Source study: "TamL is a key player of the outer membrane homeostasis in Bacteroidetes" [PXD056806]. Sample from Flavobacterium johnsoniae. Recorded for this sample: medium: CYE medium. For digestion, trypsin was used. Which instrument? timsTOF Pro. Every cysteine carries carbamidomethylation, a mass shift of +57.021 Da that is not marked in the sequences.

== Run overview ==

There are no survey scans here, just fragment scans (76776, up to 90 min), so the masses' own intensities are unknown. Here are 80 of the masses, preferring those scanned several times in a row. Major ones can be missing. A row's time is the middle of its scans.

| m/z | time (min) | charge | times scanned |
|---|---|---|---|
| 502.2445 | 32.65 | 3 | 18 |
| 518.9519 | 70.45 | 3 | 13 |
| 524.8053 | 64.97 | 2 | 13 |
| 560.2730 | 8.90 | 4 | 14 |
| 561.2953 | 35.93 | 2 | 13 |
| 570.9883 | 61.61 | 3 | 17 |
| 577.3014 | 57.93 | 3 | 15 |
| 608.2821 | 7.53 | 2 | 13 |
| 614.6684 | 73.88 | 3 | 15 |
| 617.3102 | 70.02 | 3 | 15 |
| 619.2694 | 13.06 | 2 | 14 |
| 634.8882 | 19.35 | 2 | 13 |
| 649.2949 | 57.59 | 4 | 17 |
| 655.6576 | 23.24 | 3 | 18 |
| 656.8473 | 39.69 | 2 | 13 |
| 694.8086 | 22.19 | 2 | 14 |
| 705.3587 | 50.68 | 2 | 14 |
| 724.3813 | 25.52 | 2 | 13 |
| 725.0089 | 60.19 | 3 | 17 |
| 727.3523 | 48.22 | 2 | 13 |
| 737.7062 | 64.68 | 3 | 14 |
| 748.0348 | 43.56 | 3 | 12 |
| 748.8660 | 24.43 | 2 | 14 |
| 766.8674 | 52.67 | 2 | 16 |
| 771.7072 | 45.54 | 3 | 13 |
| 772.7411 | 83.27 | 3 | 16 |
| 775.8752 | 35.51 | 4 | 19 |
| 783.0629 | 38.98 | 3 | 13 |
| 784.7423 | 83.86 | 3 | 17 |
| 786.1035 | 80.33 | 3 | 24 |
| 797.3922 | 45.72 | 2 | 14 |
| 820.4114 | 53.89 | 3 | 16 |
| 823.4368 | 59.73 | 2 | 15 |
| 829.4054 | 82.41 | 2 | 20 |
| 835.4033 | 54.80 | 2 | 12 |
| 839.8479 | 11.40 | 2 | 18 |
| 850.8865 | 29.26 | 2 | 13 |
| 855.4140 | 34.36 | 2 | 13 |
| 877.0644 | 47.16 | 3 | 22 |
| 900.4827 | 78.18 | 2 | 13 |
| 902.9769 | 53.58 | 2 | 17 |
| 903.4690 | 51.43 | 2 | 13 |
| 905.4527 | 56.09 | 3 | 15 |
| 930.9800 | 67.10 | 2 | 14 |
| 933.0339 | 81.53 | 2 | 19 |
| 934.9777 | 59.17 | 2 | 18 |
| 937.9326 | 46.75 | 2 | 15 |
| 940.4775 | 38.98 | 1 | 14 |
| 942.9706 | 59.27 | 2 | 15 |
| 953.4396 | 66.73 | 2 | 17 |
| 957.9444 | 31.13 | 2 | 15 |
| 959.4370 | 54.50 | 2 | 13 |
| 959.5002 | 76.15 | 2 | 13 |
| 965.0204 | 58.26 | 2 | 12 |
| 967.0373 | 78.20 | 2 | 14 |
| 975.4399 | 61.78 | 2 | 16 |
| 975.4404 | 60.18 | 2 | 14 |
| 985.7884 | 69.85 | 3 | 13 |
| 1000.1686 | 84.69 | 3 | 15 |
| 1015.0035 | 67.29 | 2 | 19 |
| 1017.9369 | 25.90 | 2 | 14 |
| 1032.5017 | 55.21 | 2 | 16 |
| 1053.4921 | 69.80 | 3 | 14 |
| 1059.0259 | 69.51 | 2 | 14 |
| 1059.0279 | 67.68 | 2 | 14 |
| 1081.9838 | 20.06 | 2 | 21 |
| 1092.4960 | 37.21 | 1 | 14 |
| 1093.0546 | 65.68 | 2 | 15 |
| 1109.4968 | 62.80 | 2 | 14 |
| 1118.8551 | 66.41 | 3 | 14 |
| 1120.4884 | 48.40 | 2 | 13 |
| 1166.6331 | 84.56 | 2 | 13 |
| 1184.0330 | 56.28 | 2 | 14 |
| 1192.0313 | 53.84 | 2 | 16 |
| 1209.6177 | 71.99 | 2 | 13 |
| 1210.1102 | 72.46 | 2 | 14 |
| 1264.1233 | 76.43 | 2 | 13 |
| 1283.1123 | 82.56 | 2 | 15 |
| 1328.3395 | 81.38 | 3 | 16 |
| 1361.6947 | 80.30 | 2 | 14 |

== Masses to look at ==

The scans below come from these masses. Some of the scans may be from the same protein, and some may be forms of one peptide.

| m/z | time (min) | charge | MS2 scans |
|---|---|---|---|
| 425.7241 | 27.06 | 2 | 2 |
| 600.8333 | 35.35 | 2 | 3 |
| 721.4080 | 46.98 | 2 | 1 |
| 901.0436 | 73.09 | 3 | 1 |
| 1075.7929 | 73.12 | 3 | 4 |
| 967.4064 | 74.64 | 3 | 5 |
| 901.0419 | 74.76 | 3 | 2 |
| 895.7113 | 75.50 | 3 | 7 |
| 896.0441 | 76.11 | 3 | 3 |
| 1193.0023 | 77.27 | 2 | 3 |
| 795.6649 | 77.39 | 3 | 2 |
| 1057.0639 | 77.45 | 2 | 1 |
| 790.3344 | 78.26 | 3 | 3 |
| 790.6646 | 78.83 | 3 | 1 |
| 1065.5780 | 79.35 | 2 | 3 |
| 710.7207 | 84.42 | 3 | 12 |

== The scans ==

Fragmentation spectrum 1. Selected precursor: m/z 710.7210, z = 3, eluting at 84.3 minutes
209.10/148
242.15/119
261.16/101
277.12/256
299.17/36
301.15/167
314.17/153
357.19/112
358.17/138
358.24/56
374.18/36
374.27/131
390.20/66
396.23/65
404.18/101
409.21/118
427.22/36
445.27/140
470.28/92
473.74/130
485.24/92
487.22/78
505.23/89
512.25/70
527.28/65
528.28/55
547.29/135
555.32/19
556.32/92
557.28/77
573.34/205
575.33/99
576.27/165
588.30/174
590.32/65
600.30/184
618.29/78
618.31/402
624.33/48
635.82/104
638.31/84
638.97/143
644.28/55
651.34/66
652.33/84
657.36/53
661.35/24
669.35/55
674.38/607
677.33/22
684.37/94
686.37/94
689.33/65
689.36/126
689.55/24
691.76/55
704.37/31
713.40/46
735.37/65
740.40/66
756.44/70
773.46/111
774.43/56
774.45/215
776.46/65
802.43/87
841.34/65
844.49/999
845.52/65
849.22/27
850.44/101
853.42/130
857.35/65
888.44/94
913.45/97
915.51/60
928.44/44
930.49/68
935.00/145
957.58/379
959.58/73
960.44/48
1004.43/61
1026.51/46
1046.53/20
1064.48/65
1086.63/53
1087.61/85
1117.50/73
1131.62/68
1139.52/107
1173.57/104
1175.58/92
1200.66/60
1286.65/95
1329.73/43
Best hit: EVFEIALQNEIAVTQAINK 0.99
Assignments: {"y2": 261.16, "int. FE": 277.12, "int. TQA": 301.15, "int. EIA": 314.17, "b3-18": 358.17, "int. FEI": 390.20, "y4": 445.27, "y9-18(2+)": 470.28, "int. LQNE": 485.24, "b4-18": 487.22, "b4": 505.23, "y5-17": 556.32, "y5": 573.34, "a5": 590.32, "b5-18": 600.30, "b5": 618.31, "y6-17": 657.36, "y6": 674.38, "b6": 689.36, "y7": 773.46, "b7": 802.43, "y8": 844.49, "b8-17": 913.45, "b8": 930.49, "y9": 957.58, "b9-18": 1026.51, "y10": 1086.63, "b10": 1173.57, "y11": 1200.66, "b11": 1286.65}

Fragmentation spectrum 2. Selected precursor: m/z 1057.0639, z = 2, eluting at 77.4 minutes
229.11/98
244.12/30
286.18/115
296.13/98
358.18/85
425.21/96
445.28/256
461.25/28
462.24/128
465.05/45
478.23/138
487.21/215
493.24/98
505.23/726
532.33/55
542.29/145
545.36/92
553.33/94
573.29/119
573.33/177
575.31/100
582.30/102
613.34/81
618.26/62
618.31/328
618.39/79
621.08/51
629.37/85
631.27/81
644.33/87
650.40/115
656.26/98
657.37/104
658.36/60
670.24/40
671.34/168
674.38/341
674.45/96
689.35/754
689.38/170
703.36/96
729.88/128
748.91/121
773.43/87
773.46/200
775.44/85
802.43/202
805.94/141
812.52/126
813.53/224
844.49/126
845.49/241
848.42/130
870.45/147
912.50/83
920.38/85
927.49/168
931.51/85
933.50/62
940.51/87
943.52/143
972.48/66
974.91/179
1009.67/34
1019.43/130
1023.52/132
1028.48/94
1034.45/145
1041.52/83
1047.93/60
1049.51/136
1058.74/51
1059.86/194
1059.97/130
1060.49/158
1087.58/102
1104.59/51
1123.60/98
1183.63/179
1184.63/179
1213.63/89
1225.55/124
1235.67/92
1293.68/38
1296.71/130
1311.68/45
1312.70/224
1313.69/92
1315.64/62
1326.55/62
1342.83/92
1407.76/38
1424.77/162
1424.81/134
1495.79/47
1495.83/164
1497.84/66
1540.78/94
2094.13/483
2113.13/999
Against scan 1, the neutral mass is about 17.03 Da lighter. Recurring here: that scan's b5, b6, b7, y4, y5, y6, y7 and y8. Moved by the same mass: scan 1's y11 to 1183.63.
Best hit: EVFEIALQN[-17.0265]EIAVTQAINK 0.70; anything else 0.30
Assignments: {"b2": 229.11, "y2-17": 244.12, "b3-18": 358.18, "y4": 445.28, "b4-18": 487.21, "b4": 505.23, "y5": 573.33, "b5": 618.31, "y6-17": 657.37, "b6-18": 671.34, "y6": 674.38, "b6": 689.35, "y7": 773.46, "b7": 802.43, "y8": 844.49, "b8-18": 912.50, "y11": 1183.63, "y11 M+1": 1184.63, "y12-18": 1293.68, "y12": 1311.68, "y13-17": 1407.76, "y13": 1424.77, "y14": 1495.83, "b14": 1540.78}

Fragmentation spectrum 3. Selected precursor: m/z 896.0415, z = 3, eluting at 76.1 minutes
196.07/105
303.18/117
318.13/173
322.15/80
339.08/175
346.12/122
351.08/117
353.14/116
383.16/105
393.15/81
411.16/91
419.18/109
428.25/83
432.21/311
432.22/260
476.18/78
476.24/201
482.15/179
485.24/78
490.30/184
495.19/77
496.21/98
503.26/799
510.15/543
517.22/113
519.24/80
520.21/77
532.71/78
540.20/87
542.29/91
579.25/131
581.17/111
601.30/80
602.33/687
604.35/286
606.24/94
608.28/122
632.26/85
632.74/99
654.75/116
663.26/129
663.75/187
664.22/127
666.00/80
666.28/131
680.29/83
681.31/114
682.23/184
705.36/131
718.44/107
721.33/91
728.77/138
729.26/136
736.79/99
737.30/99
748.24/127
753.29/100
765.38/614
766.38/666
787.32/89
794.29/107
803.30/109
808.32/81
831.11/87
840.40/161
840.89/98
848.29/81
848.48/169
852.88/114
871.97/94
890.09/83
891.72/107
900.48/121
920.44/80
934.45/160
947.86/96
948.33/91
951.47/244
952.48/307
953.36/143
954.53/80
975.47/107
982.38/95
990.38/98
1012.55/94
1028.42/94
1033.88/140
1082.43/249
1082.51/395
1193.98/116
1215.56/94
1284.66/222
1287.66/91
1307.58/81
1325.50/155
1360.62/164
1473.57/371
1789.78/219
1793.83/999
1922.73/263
Best hit: CRAEN[+0.9840]DYATEDFMMWYVAEQR 0.85; anything else 0.15
Assignments: {"y2": 303.18, "y3": 432.22, "y7(2+)": 476.24, "y4-18": 485.24, "y4": 503.26, "b4": 517.22, "b9-18(2+)": 532.71, "y5": 602.33, "b10(2+)": 606.24, "b5": 632.26, "b11-18(2+)": 654.75, "b11(2+)": 663.75, "b12-17(2+)": 728.77, "b6-18": 729.26, "b12(2+)": 737.30, "y6": 765.38, "b13-17(2+)": 794.29, "y7-17": 934.45, "y7": 951.47, "b16-18(2+)": 1033.88, "b9": 1082.43, "y8": 1082.51, "y10": 1360.62, "b12": 1473.57}

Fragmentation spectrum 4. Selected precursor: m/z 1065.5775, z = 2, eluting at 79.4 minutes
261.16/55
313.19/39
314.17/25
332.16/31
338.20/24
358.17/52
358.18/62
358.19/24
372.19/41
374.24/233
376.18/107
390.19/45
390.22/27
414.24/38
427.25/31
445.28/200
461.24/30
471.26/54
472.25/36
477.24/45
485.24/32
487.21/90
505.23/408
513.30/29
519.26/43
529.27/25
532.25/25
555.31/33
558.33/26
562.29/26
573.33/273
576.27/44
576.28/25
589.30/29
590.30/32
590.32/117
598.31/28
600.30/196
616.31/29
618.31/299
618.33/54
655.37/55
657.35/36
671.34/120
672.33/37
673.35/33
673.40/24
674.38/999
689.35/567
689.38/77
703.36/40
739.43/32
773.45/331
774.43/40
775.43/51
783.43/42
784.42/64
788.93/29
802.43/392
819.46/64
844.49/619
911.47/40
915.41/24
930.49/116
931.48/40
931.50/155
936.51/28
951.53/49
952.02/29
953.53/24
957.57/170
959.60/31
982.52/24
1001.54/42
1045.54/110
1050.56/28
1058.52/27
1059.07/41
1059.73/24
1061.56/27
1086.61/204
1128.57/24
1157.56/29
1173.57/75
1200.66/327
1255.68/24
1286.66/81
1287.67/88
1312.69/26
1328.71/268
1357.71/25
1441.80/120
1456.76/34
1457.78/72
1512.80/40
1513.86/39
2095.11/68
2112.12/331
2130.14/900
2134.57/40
The same neutral mass as scan 1, in a different charge state, but 5 min earlier. Shared peaks include that scan's y4, y5, y6, y7, y8, y9, y10 and y11.
Best hit: EVFEIALQNEIAVTQAINK 0.99
Assignments: {"y2": 261.16, "int. ALQ": 313.19, "int. EIA": 314.17, "b3-18": 358.18, "y3": 374.24, "b3": 376.18, "int. TQAI": 414.24, "int. EIAL": 427.25, "y4": 445.28, "int. FEIA": 461.24, "a4": 477.24, "int. LQNE": 485.24, "b4-18": 487.21, "b4": 505.23, "y5": 573.33, "a5": 590.32, "b5-18": 600.30, "b5": 618.31, "y6-17": 657.35, "b6-18": 671.34, "y6": 674.38, "b6": 689.35, "y7": 773.45, "b7-18": 784.42, "b7": 802.43, "y8": 844.49, "b8": 930.49, "y17(2+)": 951.53, "y9": 957.57, "y10": 1086.61, "b10": 1173.57, "y11": 1200.66, "b11": 1286.66, "b11 M+1": 1287.67, "y12": 1328.71, "b12": 1357.71, "y13": 1441.80, "b13": 1456.76, "precursor": 2130.14}

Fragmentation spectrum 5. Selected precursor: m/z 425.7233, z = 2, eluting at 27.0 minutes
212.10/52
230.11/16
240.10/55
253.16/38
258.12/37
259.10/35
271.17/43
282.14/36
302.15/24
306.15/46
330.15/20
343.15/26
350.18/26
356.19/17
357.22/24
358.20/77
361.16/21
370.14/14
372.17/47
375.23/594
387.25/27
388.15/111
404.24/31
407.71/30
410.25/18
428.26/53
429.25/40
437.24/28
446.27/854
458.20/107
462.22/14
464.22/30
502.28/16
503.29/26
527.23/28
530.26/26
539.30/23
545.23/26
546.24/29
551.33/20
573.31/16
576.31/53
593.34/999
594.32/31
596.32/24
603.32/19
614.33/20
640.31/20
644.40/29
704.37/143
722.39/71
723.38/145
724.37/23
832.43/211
Best hit: QEFASLR 0.99
Assignments: {"a2": 230.11, "b2-18": 240.10, "int. FAS": 306.15, "y3-18": 357.22, "y3-17": 358.20, "y3": 375.23, "b3-17": 388.15, "y4-18": 428.26, "y4-17": 429.25, "y4": 446.27, "b4-18": 458.20, "b5-18": 545.23, "y5-17": 576.31, "y5": 593.34, "y6-18": 704.37, "y6": 722.39}

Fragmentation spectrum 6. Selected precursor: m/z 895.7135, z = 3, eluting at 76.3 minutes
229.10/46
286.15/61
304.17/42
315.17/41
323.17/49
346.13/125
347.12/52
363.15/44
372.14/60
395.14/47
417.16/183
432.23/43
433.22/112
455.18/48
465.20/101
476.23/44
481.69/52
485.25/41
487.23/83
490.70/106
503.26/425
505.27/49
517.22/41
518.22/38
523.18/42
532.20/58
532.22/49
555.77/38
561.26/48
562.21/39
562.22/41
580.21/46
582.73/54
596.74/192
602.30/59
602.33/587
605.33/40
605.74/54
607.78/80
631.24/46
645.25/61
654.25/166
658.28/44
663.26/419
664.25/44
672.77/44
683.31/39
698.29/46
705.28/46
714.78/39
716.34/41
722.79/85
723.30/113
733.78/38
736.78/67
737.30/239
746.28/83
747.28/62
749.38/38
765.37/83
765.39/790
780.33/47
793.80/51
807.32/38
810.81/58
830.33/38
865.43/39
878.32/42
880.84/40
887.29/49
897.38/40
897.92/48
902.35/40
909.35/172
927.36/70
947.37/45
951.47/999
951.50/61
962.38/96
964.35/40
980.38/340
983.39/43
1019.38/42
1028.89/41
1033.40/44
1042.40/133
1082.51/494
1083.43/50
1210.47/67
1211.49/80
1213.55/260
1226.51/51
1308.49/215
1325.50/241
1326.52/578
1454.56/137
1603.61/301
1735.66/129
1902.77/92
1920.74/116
Relative to scan 3, this peptide measures about 0.98 Da lighter. Shared peaks include that scan's b4, y4, y5, y6, y7, y7(2+) and y8. Shifted by that mass, divided by the ion's charge: that scan's b10(2+) to 605.74, b11(2+) to 663.26.
Best hit: CRAENDYATEDFMMWYVAEQR 0.99
Assignments: {"y2-17": 286.15, "int. TED": 346.13, "int. ATED": 417.16, "b7(2+)": 455.18, "int. YATE": 465.20, "y7(2+)": 476.23, "b8-18(2+)": 481.69, "y4-18": 485.25, "b8(2+)": 490.70, "y4": 503.26, "b4": 517.22, "b9-18(2+)": 532.22, "b10-18(2+)": 596.74, "y5": 602.33, "b10(2+)": 605.74, "b11-18(2+)": 654.25, "b11(2+)": 663.26, "b12(2+)": 736.78, "b6": 746.28, "y6": 765.39, "b13-17(2+)": 793.80, "b7": 909.35, "y7": 951.47, "b8-18": 962.38, "b8": 980.38, "b16-18(2+)": 1033.40, "b16(2+)": 1042.40, "y8": 1082.51, "b17-17(2+)": 1083.43, "b10": 1210.47, "b10 M+1": 1211.49, "y9": 1213.55, "b11-17": 1308.49, "b11": 1325.50, "b12-18": 1454.56, "b13": 1603.61, "b15": 1920.74}

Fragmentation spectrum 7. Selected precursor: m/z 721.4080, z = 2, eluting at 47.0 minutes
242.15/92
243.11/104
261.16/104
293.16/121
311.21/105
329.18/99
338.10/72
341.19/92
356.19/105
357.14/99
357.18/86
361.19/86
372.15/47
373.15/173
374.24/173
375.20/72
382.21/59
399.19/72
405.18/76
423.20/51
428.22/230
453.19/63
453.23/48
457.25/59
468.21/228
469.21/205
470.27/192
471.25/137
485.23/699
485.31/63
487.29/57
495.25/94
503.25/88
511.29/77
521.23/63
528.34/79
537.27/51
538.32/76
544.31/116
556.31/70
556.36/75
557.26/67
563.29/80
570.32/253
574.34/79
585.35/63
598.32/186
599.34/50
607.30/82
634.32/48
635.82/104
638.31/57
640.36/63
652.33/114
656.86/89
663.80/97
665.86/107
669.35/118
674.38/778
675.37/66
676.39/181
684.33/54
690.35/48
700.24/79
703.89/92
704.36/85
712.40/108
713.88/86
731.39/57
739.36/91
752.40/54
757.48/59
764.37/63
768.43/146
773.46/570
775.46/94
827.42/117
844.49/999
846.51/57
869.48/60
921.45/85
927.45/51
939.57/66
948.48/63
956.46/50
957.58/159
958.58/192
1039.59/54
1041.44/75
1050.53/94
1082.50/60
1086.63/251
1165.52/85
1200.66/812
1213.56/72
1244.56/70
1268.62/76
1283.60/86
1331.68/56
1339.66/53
Compared with scan 4, this peptide measures about 688.34 Da lighter. Recurring here: scan 4's y2, y3, y6, y7, y8, y9 and y11. Moved by the same mass: that scan's b8 to 242.15 (b2 here), b10 to 485.23 (b4 here), b11 to 598.32 (b5 here), b13 to 768.43 (b7 here).
Best hit: LQNEIAVTQAINK 0.99
Assignments: {"b2": 242.15, "y2": 261.16, "y6-17(2+)": 329.18, "b3": 356.19, "int. NEI": 357.18, "y3": 374.24, "int. NEIA": 428.22, "b4-17": 468.21, "b4": 485.23, "y5-17": 556.31, "b5": 598.32, "b6-17": 652.33, "b6": 669.35, "y6": 674.38, "precursor-18(2+)": 712.40, "b7": 768.43, "y7": 773.46, "y8": 844.49, "b8": 869.48, "y9-18": 939.57, "y9": 957.58, "y9 M+1": 958.58, "y10": 1086.63, "y11": 1200.66}

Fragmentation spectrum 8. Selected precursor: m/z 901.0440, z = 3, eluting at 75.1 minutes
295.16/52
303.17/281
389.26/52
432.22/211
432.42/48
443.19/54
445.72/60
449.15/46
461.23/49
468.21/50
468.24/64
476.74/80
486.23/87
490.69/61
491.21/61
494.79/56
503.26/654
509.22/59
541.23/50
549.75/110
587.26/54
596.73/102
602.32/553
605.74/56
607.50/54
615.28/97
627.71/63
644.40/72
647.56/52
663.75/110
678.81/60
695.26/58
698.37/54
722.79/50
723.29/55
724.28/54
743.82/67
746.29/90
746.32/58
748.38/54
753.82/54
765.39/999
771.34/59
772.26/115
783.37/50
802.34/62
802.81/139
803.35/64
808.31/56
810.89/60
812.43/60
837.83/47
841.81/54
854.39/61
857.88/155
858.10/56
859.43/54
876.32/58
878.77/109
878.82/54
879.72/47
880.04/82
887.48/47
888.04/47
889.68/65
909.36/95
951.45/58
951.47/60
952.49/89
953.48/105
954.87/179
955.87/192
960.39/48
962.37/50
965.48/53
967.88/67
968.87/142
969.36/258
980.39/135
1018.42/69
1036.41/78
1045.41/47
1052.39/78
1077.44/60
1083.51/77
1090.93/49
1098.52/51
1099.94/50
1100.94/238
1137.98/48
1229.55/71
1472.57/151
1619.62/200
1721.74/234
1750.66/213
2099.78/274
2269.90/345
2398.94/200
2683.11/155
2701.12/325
Compared with scan 6, this peptide measures about 15.99 Da heavier. The peaks in common include that scan's b7, b8, b8(2+), b10(2+), y4, y5, y6 and y7. Shifted by that mass: scan 6's y8 to 1098.52, y9 to 1229.55.
Best hit: CRAENDYATEDFMM[+15.9949]WYVAEQR 0.70; CRAENDYATEDFM[+15.9949]MWYVAEQR 0.25
The peaks do not settle the modification site.
Assignments for the leading candidate: {"y2": 303.17, "y3": 432.22, "y4-17": 486.23, "b8(2+)": 490.69, "y4": 503.26, "b9(2+)": 541.23, "y8(2+)": 549.75, "b10-18(2+)": 596.73, "y5": 602.32, "b10(2+)": 605.74, "y9(2+)": 615.28, "b6": 746.29, "y11(2+)": 746.32, "y6": 765.39, "y12-17(2+)": 802.34, "b7": 909.36, "y7": 951.47, "b8-18": 962.37, "b15(2+)": 968.87, "b15(2+) M+1": 969.36, "b8": 980.39, "b17-18(2+)": 1090.93, "y8": 1098.52, "b17(2+)": 1099.94, "y9": 1229.55, "b12": 1472.57, "y13": 1721.74, "b14": 1750.66, "b16": 2099.78, "b18": 2269.90, "b19": 2398.94, "precursor": 2701.12}

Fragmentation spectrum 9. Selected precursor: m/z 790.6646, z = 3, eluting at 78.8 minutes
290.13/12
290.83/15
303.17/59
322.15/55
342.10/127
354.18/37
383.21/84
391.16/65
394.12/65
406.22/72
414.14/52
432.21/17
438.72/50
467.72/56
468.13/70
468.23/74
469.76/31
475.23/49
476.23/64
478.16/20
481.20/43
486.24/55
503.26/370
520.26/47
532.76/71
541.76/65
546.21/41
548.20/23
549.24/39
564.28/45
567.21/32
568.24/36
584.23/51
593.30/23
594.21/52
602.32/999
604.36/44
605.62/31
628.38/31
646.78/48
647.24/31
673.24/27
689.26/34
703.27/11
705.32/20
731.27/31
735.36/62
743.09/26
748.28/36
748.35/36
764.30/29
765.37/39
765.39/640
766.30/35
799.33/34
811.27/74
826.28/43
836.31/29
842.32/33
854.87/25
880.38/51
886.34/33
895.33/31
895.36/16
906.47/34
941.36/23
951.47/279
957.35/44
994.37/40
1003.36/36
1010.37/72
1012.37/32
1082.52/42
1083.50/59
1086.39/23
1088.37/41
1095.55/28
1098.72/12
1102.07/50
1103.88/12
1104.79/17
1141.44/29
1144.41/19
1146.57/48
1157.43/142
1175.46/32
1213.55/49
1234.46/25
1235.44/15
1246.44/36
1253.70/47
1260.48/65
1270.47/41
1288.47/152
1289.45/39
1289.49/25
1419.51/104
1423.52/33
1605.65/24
Compared with scan 3, this peptide measures about 316.13 Da lighter. Shared peaks include that scan's y2, y4, y5, y6, y7, y7(2+) and y8. Moved by the same mass: scan 3's b9 to 766.30 (b7 here), b12 to 1157.43 (b10 here).
Best hit: AEN[+0.9840]DYATEDFMMWYVAEQR 0.90
Assignments: {"y2": 303.17, "y3": 432.21, "y7-17(2+)": 467.72, "y7(2+)": 476.23, "y4-17": 486.24, "y4": 503.26, "y8-18(2+)": 532.76, "y8(2+)": 541.76, "b5": 594.21, "y5": 602.32, "b6-18": 647.24, "b7-18": 748.28, "y6-17": 748.35, "y6": 765.39, "b7": 766.30, "y14-17(2+)": 880.38, "b8": 895.33, "y7": 951.47, "b9": 1010.37, "y8": 1082.52, "y18-17(2+)": 1141.44, "b10": 1157.43, "y9": 1213.55, "a11": 1260.48, "b11-18": 1270.47, "b11": 1288.47, "b12": 1419.51}

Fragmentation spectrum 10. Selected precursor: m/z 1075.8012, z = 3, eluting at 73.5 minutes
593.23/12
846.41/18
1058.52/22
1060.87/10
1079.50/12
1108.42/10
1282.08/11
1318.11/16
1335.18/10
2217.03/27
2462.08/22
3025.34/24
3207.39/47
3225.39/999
Best hit: AENDYATEDFMMWYVAEQREEEKNAR 0.60; anything else 0.40
Assignments: {"b5": 593.23, "y17": 2217.03, "y24": 3025.34, "precursor": 3225.39}

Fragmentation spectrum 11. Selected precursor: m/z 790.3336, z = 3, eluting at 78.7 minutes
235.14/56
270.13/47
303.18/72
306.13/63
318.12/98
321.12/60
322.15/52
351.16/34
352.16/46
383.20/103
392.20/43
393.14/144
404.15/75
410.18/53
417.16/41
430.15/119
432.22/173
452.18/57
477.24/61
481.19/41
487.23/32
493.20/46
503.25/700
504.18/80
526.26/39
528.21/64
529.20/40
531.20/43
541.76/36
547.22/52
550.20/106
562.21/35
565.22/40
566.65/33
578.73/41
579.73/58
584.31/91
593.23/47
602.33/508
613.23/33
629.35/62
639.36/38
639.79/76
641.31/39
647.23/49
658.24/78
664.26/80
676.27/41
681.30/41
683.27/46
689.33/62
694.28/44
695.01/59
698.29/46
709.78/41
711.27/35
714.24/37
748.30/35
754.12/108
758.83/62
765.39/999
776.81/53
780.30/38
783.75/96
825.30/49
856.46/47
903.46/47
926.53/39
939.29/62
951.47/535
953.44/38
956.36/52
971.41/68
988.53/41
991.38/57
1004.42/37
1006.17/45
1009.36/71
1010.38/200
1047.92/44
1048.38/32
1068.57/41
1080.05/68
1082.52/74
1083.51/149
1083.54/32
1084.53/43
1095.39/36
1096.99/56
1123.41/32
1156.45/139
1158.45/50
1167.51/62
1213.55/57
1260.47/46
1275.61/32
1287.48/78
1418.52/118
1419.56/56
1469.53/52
Compared with scan 9, this peptide measures about 0.99 Da lighter. Recurring here: scan 9's y3, y4, y5, y6, y7, y8, y8(2+) and y9. Moved by the same mass: that scan's b5 to 593.23, b9 to 1009.36, b10 to 1156.45, b11 to 1287.48, b12 to 1418.52.
Best hit: AENDYATEDFMMWYVAEQR 0.99
Assignments: {"y2": 303.18, "y6(2+)": 383.20, "int. NDY": 393.14, "int. ATED": 417.16, "b4": 430.15, "y3": 432.22, "y4": 503.25, "y8(2+)": 541.76, "a5": 565.22, "y5-18": 584.31, "b5": 593.23, "y5": 602.33, "b6-17": 647.23, "b6": 664.26, "y6": 765.39, "y7": 951.47, "b9-18": 991.38, "b9": 1009.36, "y8": 1082.52, "b10": 1156.45, "y9": 1213.55, "b11": 1287.48, "b12": 1418.52}

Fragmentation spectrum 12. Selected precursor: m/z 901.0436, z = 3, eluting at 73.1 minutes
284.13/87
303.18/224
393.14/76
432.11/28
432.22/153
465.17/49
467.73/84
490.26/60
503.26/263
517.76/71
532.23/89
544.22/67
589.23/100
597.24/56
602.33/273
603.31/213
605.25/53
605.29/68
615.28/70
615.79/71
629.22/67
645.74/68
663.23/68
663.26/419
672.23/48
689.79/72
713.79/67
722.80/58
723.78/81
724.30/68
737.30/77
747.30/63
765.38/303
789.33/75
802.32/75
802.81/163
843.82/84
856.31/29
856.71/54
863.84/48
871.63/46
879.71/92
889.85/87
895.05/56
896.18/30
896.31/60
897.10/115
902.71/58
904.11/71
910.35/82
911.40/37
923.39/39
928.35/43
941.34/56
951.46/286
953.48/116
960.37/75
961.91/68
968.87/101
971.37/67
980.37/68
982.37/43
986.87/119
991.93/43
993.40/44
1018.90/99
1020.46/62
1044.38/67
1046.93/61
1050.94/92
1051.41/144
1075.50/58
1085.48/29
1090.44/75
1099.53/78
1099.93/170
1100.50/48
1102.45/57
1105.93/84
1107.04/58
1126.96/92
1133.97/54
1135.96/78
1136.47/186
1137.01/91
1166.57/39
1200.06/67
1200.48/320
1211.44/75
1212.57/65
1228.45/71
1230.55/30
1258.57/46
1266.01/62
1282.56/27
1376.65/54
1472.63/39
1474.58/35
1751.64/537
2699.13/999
Relative to scan 6, this peptide measures about 15.99 Da heavier. Recurring here: scan 6's b8, b11(2+), y4, y5, y6 and y7.
Best hit: CRAENDYATEDFMM[+15.9949]WYVAEQR 0.80; CRAENDYATEDFM[+15.9949]MWYVAEQR 0.15
The peaks do not settle the modification site.
Assignments for the leading candidate: {"y2": 303.18, "int. NDY": 393.14, "y3": 432.22, "y7-17(2+)": 467.73, "y4": 503.26, "b9-18(2+)": 532.23, "b10-17(2+)": 597.24, "y5": 602.33, "y9(2+)": 615.28, "y9(2+) M+1": 615.79, "b11(2+)": 663.26, "y6": 765.38, "b13(2+)": 802.32, "precursor-64(3+)": 879.71, "precursor-18(3+)": 895.05, "y7": 951.46, "b15-17(2+)": 960.37, "b15(2+)": 968.87, "b8": 980.37, "b17(2+)": 1099.93, "b18-17(2+)": 1126.96}

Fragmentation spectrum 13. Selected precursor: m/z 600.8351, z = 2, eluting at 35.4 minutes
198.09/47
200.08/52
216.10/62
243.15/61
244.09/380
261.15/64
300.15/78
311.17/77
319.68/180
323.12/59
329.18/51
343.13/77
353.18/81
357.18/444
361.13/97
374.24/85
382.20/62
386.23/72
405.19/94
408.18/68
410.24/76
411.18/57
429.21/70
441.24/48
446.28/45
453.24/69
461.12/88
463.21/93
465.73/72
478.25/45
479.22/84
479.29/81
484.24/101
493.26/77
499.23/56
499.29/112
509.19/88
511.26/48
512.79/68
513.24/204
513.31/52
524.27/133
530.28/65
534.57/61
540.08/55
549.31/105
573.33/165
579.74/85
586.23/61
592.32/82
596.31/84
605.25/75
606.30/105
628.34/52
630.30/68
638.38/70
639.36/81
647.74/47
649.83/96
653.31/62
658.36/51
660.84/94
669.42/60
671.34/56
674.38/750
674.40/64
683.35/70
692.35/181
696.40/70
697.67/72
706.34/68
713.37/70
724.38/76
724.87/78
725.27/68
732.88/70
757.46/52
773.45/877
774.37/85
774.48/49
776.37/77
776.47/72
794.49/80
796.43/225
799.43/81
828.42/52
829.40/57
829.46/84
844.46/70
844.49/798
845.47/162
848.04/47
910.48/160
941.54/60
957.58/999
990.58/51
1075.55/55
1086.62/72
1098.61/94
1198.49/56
Relative to scan 7, the neutral mass is about 241.15 Da lighter. Recurring here: scan 7's y3, y6, y7, y8, y9 and y10. Shifted by that mass: that scan's b4 to 244.09 (b2 here), b5 to 357.18 (b3 here), b8 to 628.34 (b6 here).
Best hit: NEIAVTQAINK 0.99
Assignments: {"a2": 216.10, "y2-18": 243.15, "b2": 244.09, "a3": 329.18, "b3": 357.18, "y3": 374.24, "b4-17": 411.18, "y9(2+)": 479.29, "y5": 573.33, "precursor-17(2+)": 592.32, "b6": 628.34, "y6": 674.38, "y7": 773.45, "y8": 844.49, "y9": 957.58, "y10": 1086.62}

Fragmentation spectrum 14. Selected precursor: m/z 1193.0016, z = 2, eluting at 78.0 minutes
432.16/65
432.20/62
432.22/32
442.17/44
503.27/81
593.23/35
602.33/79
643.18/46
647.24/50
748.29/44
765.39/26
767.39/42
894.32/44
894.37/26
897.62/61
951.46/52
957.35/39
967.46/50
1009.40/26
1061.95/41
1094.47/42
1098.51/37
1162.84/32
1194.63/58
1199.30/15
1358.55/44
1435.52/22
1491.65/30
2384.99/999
Relative to scan 11, this peptide measures about 16.01 Da heavier. Shared peaks include scan 11's b5, y3, y5, y6 and y7. Shifted by that mass: that scan's y8 to 1098.51.
Best hit: AENDYATEDFMM[+15.9949]WYVAEQR 0.85; anything else 0.15
Assignments: {"y3": 432.22, "y4": 503.27, "b5": 593.23, "y5": 602.33, "b6-17": 647.24, "b7-17": 748.29, "y6": 765.39, "y7": 951.46, "y8": 1098.51, "y11": 1491.65, "precursor": 2384.99}

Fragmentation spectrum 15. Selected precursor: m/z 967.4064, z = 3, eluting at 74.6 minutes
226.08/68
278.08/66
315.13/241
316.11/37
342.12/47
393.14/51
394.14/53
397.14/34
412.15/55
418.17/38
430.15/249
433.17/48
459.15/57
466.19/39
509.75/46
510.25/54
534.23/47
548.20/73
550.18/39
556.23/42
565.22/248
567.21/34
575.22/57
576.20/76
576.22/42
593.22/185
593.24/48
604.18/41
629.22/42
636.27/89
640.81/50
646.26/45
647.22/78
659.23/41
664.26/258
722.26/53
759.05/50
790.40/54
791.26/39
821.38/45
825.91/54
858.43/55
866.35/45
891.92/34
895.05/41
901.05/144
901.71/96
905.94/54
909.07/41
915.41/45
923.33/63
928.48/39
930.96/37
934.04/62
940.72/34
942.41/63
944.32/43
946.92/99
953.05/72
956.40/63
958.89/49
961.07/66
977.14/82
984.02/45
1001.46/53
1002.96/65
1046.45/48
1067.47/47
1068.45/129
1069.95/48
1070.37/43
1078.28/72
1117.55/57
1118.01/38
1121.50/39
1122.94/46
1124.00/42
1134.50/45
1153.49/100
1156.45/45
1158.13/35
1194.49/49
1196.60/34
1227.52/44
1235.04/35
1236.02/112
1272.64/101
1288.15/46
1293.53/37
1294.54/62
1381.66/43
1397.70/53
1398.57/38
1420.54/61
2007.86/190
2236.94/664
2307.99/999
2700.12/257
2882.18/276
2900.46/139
Relative to scan 11, this peptide measures about 531.22 Da heavier. The peaks in common include that scan's b4, b5, b6 and b10.
Best hit: AENDYATEDFMM[+15.9949]WYVAEQREEEK 0.65; AENDYATEDFM[+15.9949]MWYVAEQREEEK 0.35
The peaks do not settle the modification site.
Assignments for the leading candidate: {"b3": 315.13, "int. NDY": 393.14, "int. DFM": 394.14, "b4-18": 412.15, "b4": 430.15, "y8(2+)": 509.75, "y8(2+) M+1": 510.25, "y4": 534.23, "a5": 565.22, "b5-17": 576.20, "b5": 593.22, "a6": 636.27, "y10(2+)": 640.81, "b6-18": 646.26, "b6": 664.26, "y8-17": 1001.46, "y16(2+)": 1068.45, "y9": 1117.55, "b10": 1156.45, "y19-17(2+)": 1227.52, "y19(2+)": 1236.02, "y20(2+)": 1293.53, "y17": 2236.94, "y18": 2307.99, "y21": 2700.12}

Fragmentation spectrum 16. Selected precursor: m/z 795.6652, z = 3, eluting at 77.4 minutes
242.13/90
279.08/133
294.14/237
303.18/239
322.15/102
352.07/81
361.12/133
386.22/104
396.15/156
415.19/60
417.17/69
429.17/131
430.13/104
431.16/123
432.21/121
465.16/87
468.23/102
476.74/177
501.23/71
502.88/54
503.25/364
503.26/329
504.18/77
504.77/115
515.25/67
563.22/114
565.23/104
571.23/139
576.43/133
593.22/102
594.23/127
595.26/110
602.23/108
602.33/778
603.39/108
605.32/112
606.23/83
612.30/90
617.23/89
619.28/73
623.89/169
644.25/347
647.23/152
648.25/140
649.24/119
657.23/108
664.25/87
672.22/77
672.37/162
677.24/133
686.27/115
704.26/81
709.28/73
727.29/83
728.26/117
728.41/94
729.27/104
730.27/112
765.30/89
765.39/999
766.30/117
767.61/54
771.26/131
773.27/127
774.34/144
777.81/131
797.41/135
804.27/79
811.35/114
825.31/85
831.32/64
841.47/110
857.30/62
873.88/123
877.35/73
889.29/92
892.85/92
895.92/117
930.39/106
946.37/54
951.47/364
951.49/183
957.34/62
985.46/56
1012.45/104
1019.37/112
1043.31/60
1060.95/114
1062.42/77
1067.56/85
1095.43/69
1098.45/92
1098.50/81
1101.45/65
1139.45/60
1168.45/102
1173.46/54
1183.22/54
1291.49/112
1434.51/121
The same neutral mass as scan 14, at another charge. Recurring here: that scan's b5, y5, y6, y7 and y8.
Best hit: AENDYATEDFMM[+15.9949]WYVAEQR 0.95
Assignments: {"y2": 303.18, "y3-17": 415.19, "int. MM[+15.9949]W": 465.16, "a5": 565.23, "b5": 593.22, "y5": 602.33, "b6-17": 647.23, "b7": 765.30, "y6": 765.39, "precursor-64(3+)": 774.34, "y7": 951.47, "y8": 1098.50, "b12": 1434.51}

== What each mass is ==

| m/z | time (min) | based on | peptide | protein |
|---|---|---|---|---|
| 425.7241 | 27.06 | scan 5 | QEFASLR | Ferritin (A5FM49) |
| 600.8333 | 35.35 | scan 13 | NEIAVTQAINK | Ferritin (A5FM49) |
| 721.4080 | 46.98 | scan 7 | LQNEIAVTQAINK | Ferritin (A5FM49) |
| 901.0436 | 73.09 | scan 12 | CRAENDYATEDFMM[+15.9949]WYVAEQR (site uncertain) | Ferritin (A5FM49) |
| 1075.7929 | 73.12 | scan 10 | AENDYATEDFMMWYVAEQREEEKNAR (uncertain) | Ferritin (A5FM49), if the peptide is right |
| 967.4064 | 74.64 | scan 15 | AENDYATEDFMM[+15.9949]WYVAEQREEEK (site uncertain) | Ferritin (A5FM49) |
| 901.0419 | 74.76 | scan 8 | CRAENDYATEDFMM[+15.9949]WYVAEQR (site uncertain) | Ferritin (A5FM49) |
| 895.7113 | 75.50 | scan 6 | CRAENDYATEDFMMWYVAEQR | Ferritin (A5FM49) |
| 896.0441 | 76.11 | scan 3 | CRAEN[+0.9840]DYATEDFMMWYVAEQR | Ferritin (A5FM49) |
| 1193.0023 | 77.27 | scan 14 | AENDYATEDFMM[+15.9949]WYVAEQR | Ferritin (A5FM49) |
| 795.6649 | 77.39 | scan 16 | AENDYATEDFMM[+15.9949]WYVAEQR | Ferritin (A5FM49) |
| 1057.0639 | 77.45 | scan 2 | EVFEIALQN[-17.0265]EIAVTQAINK (uncertain) | Ferritin (A5FM49), if the peptide is right |
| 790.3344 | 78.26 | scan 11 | AENDYATEDFMMWYVAEQR | Ferritin (A5FM49) |
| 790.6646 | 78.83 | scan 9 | AEN[+0.9840]DYATEDFMMWYVAEQR | Ferritin (A5FM49) |
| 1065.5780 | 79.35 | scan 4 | EVFEIALQNEIAVTQAINK | Ferritin (A5FM49) |
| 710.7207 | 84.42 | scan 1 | EVFEIALQNEIAVTQAINK | Ferritin (A5FM49) |

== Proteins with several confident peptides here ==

- Scans 1, 3, 4, 5, 6, 7, 8, 9, 11, 12, 13, 14, 15 and 16: 7 peptides of Ferritin (Fjoh_0690, A5FM49). These scans cover residues 87-112 and 117-141 of its 172 residues. Scans 2 and 10 may belong here too.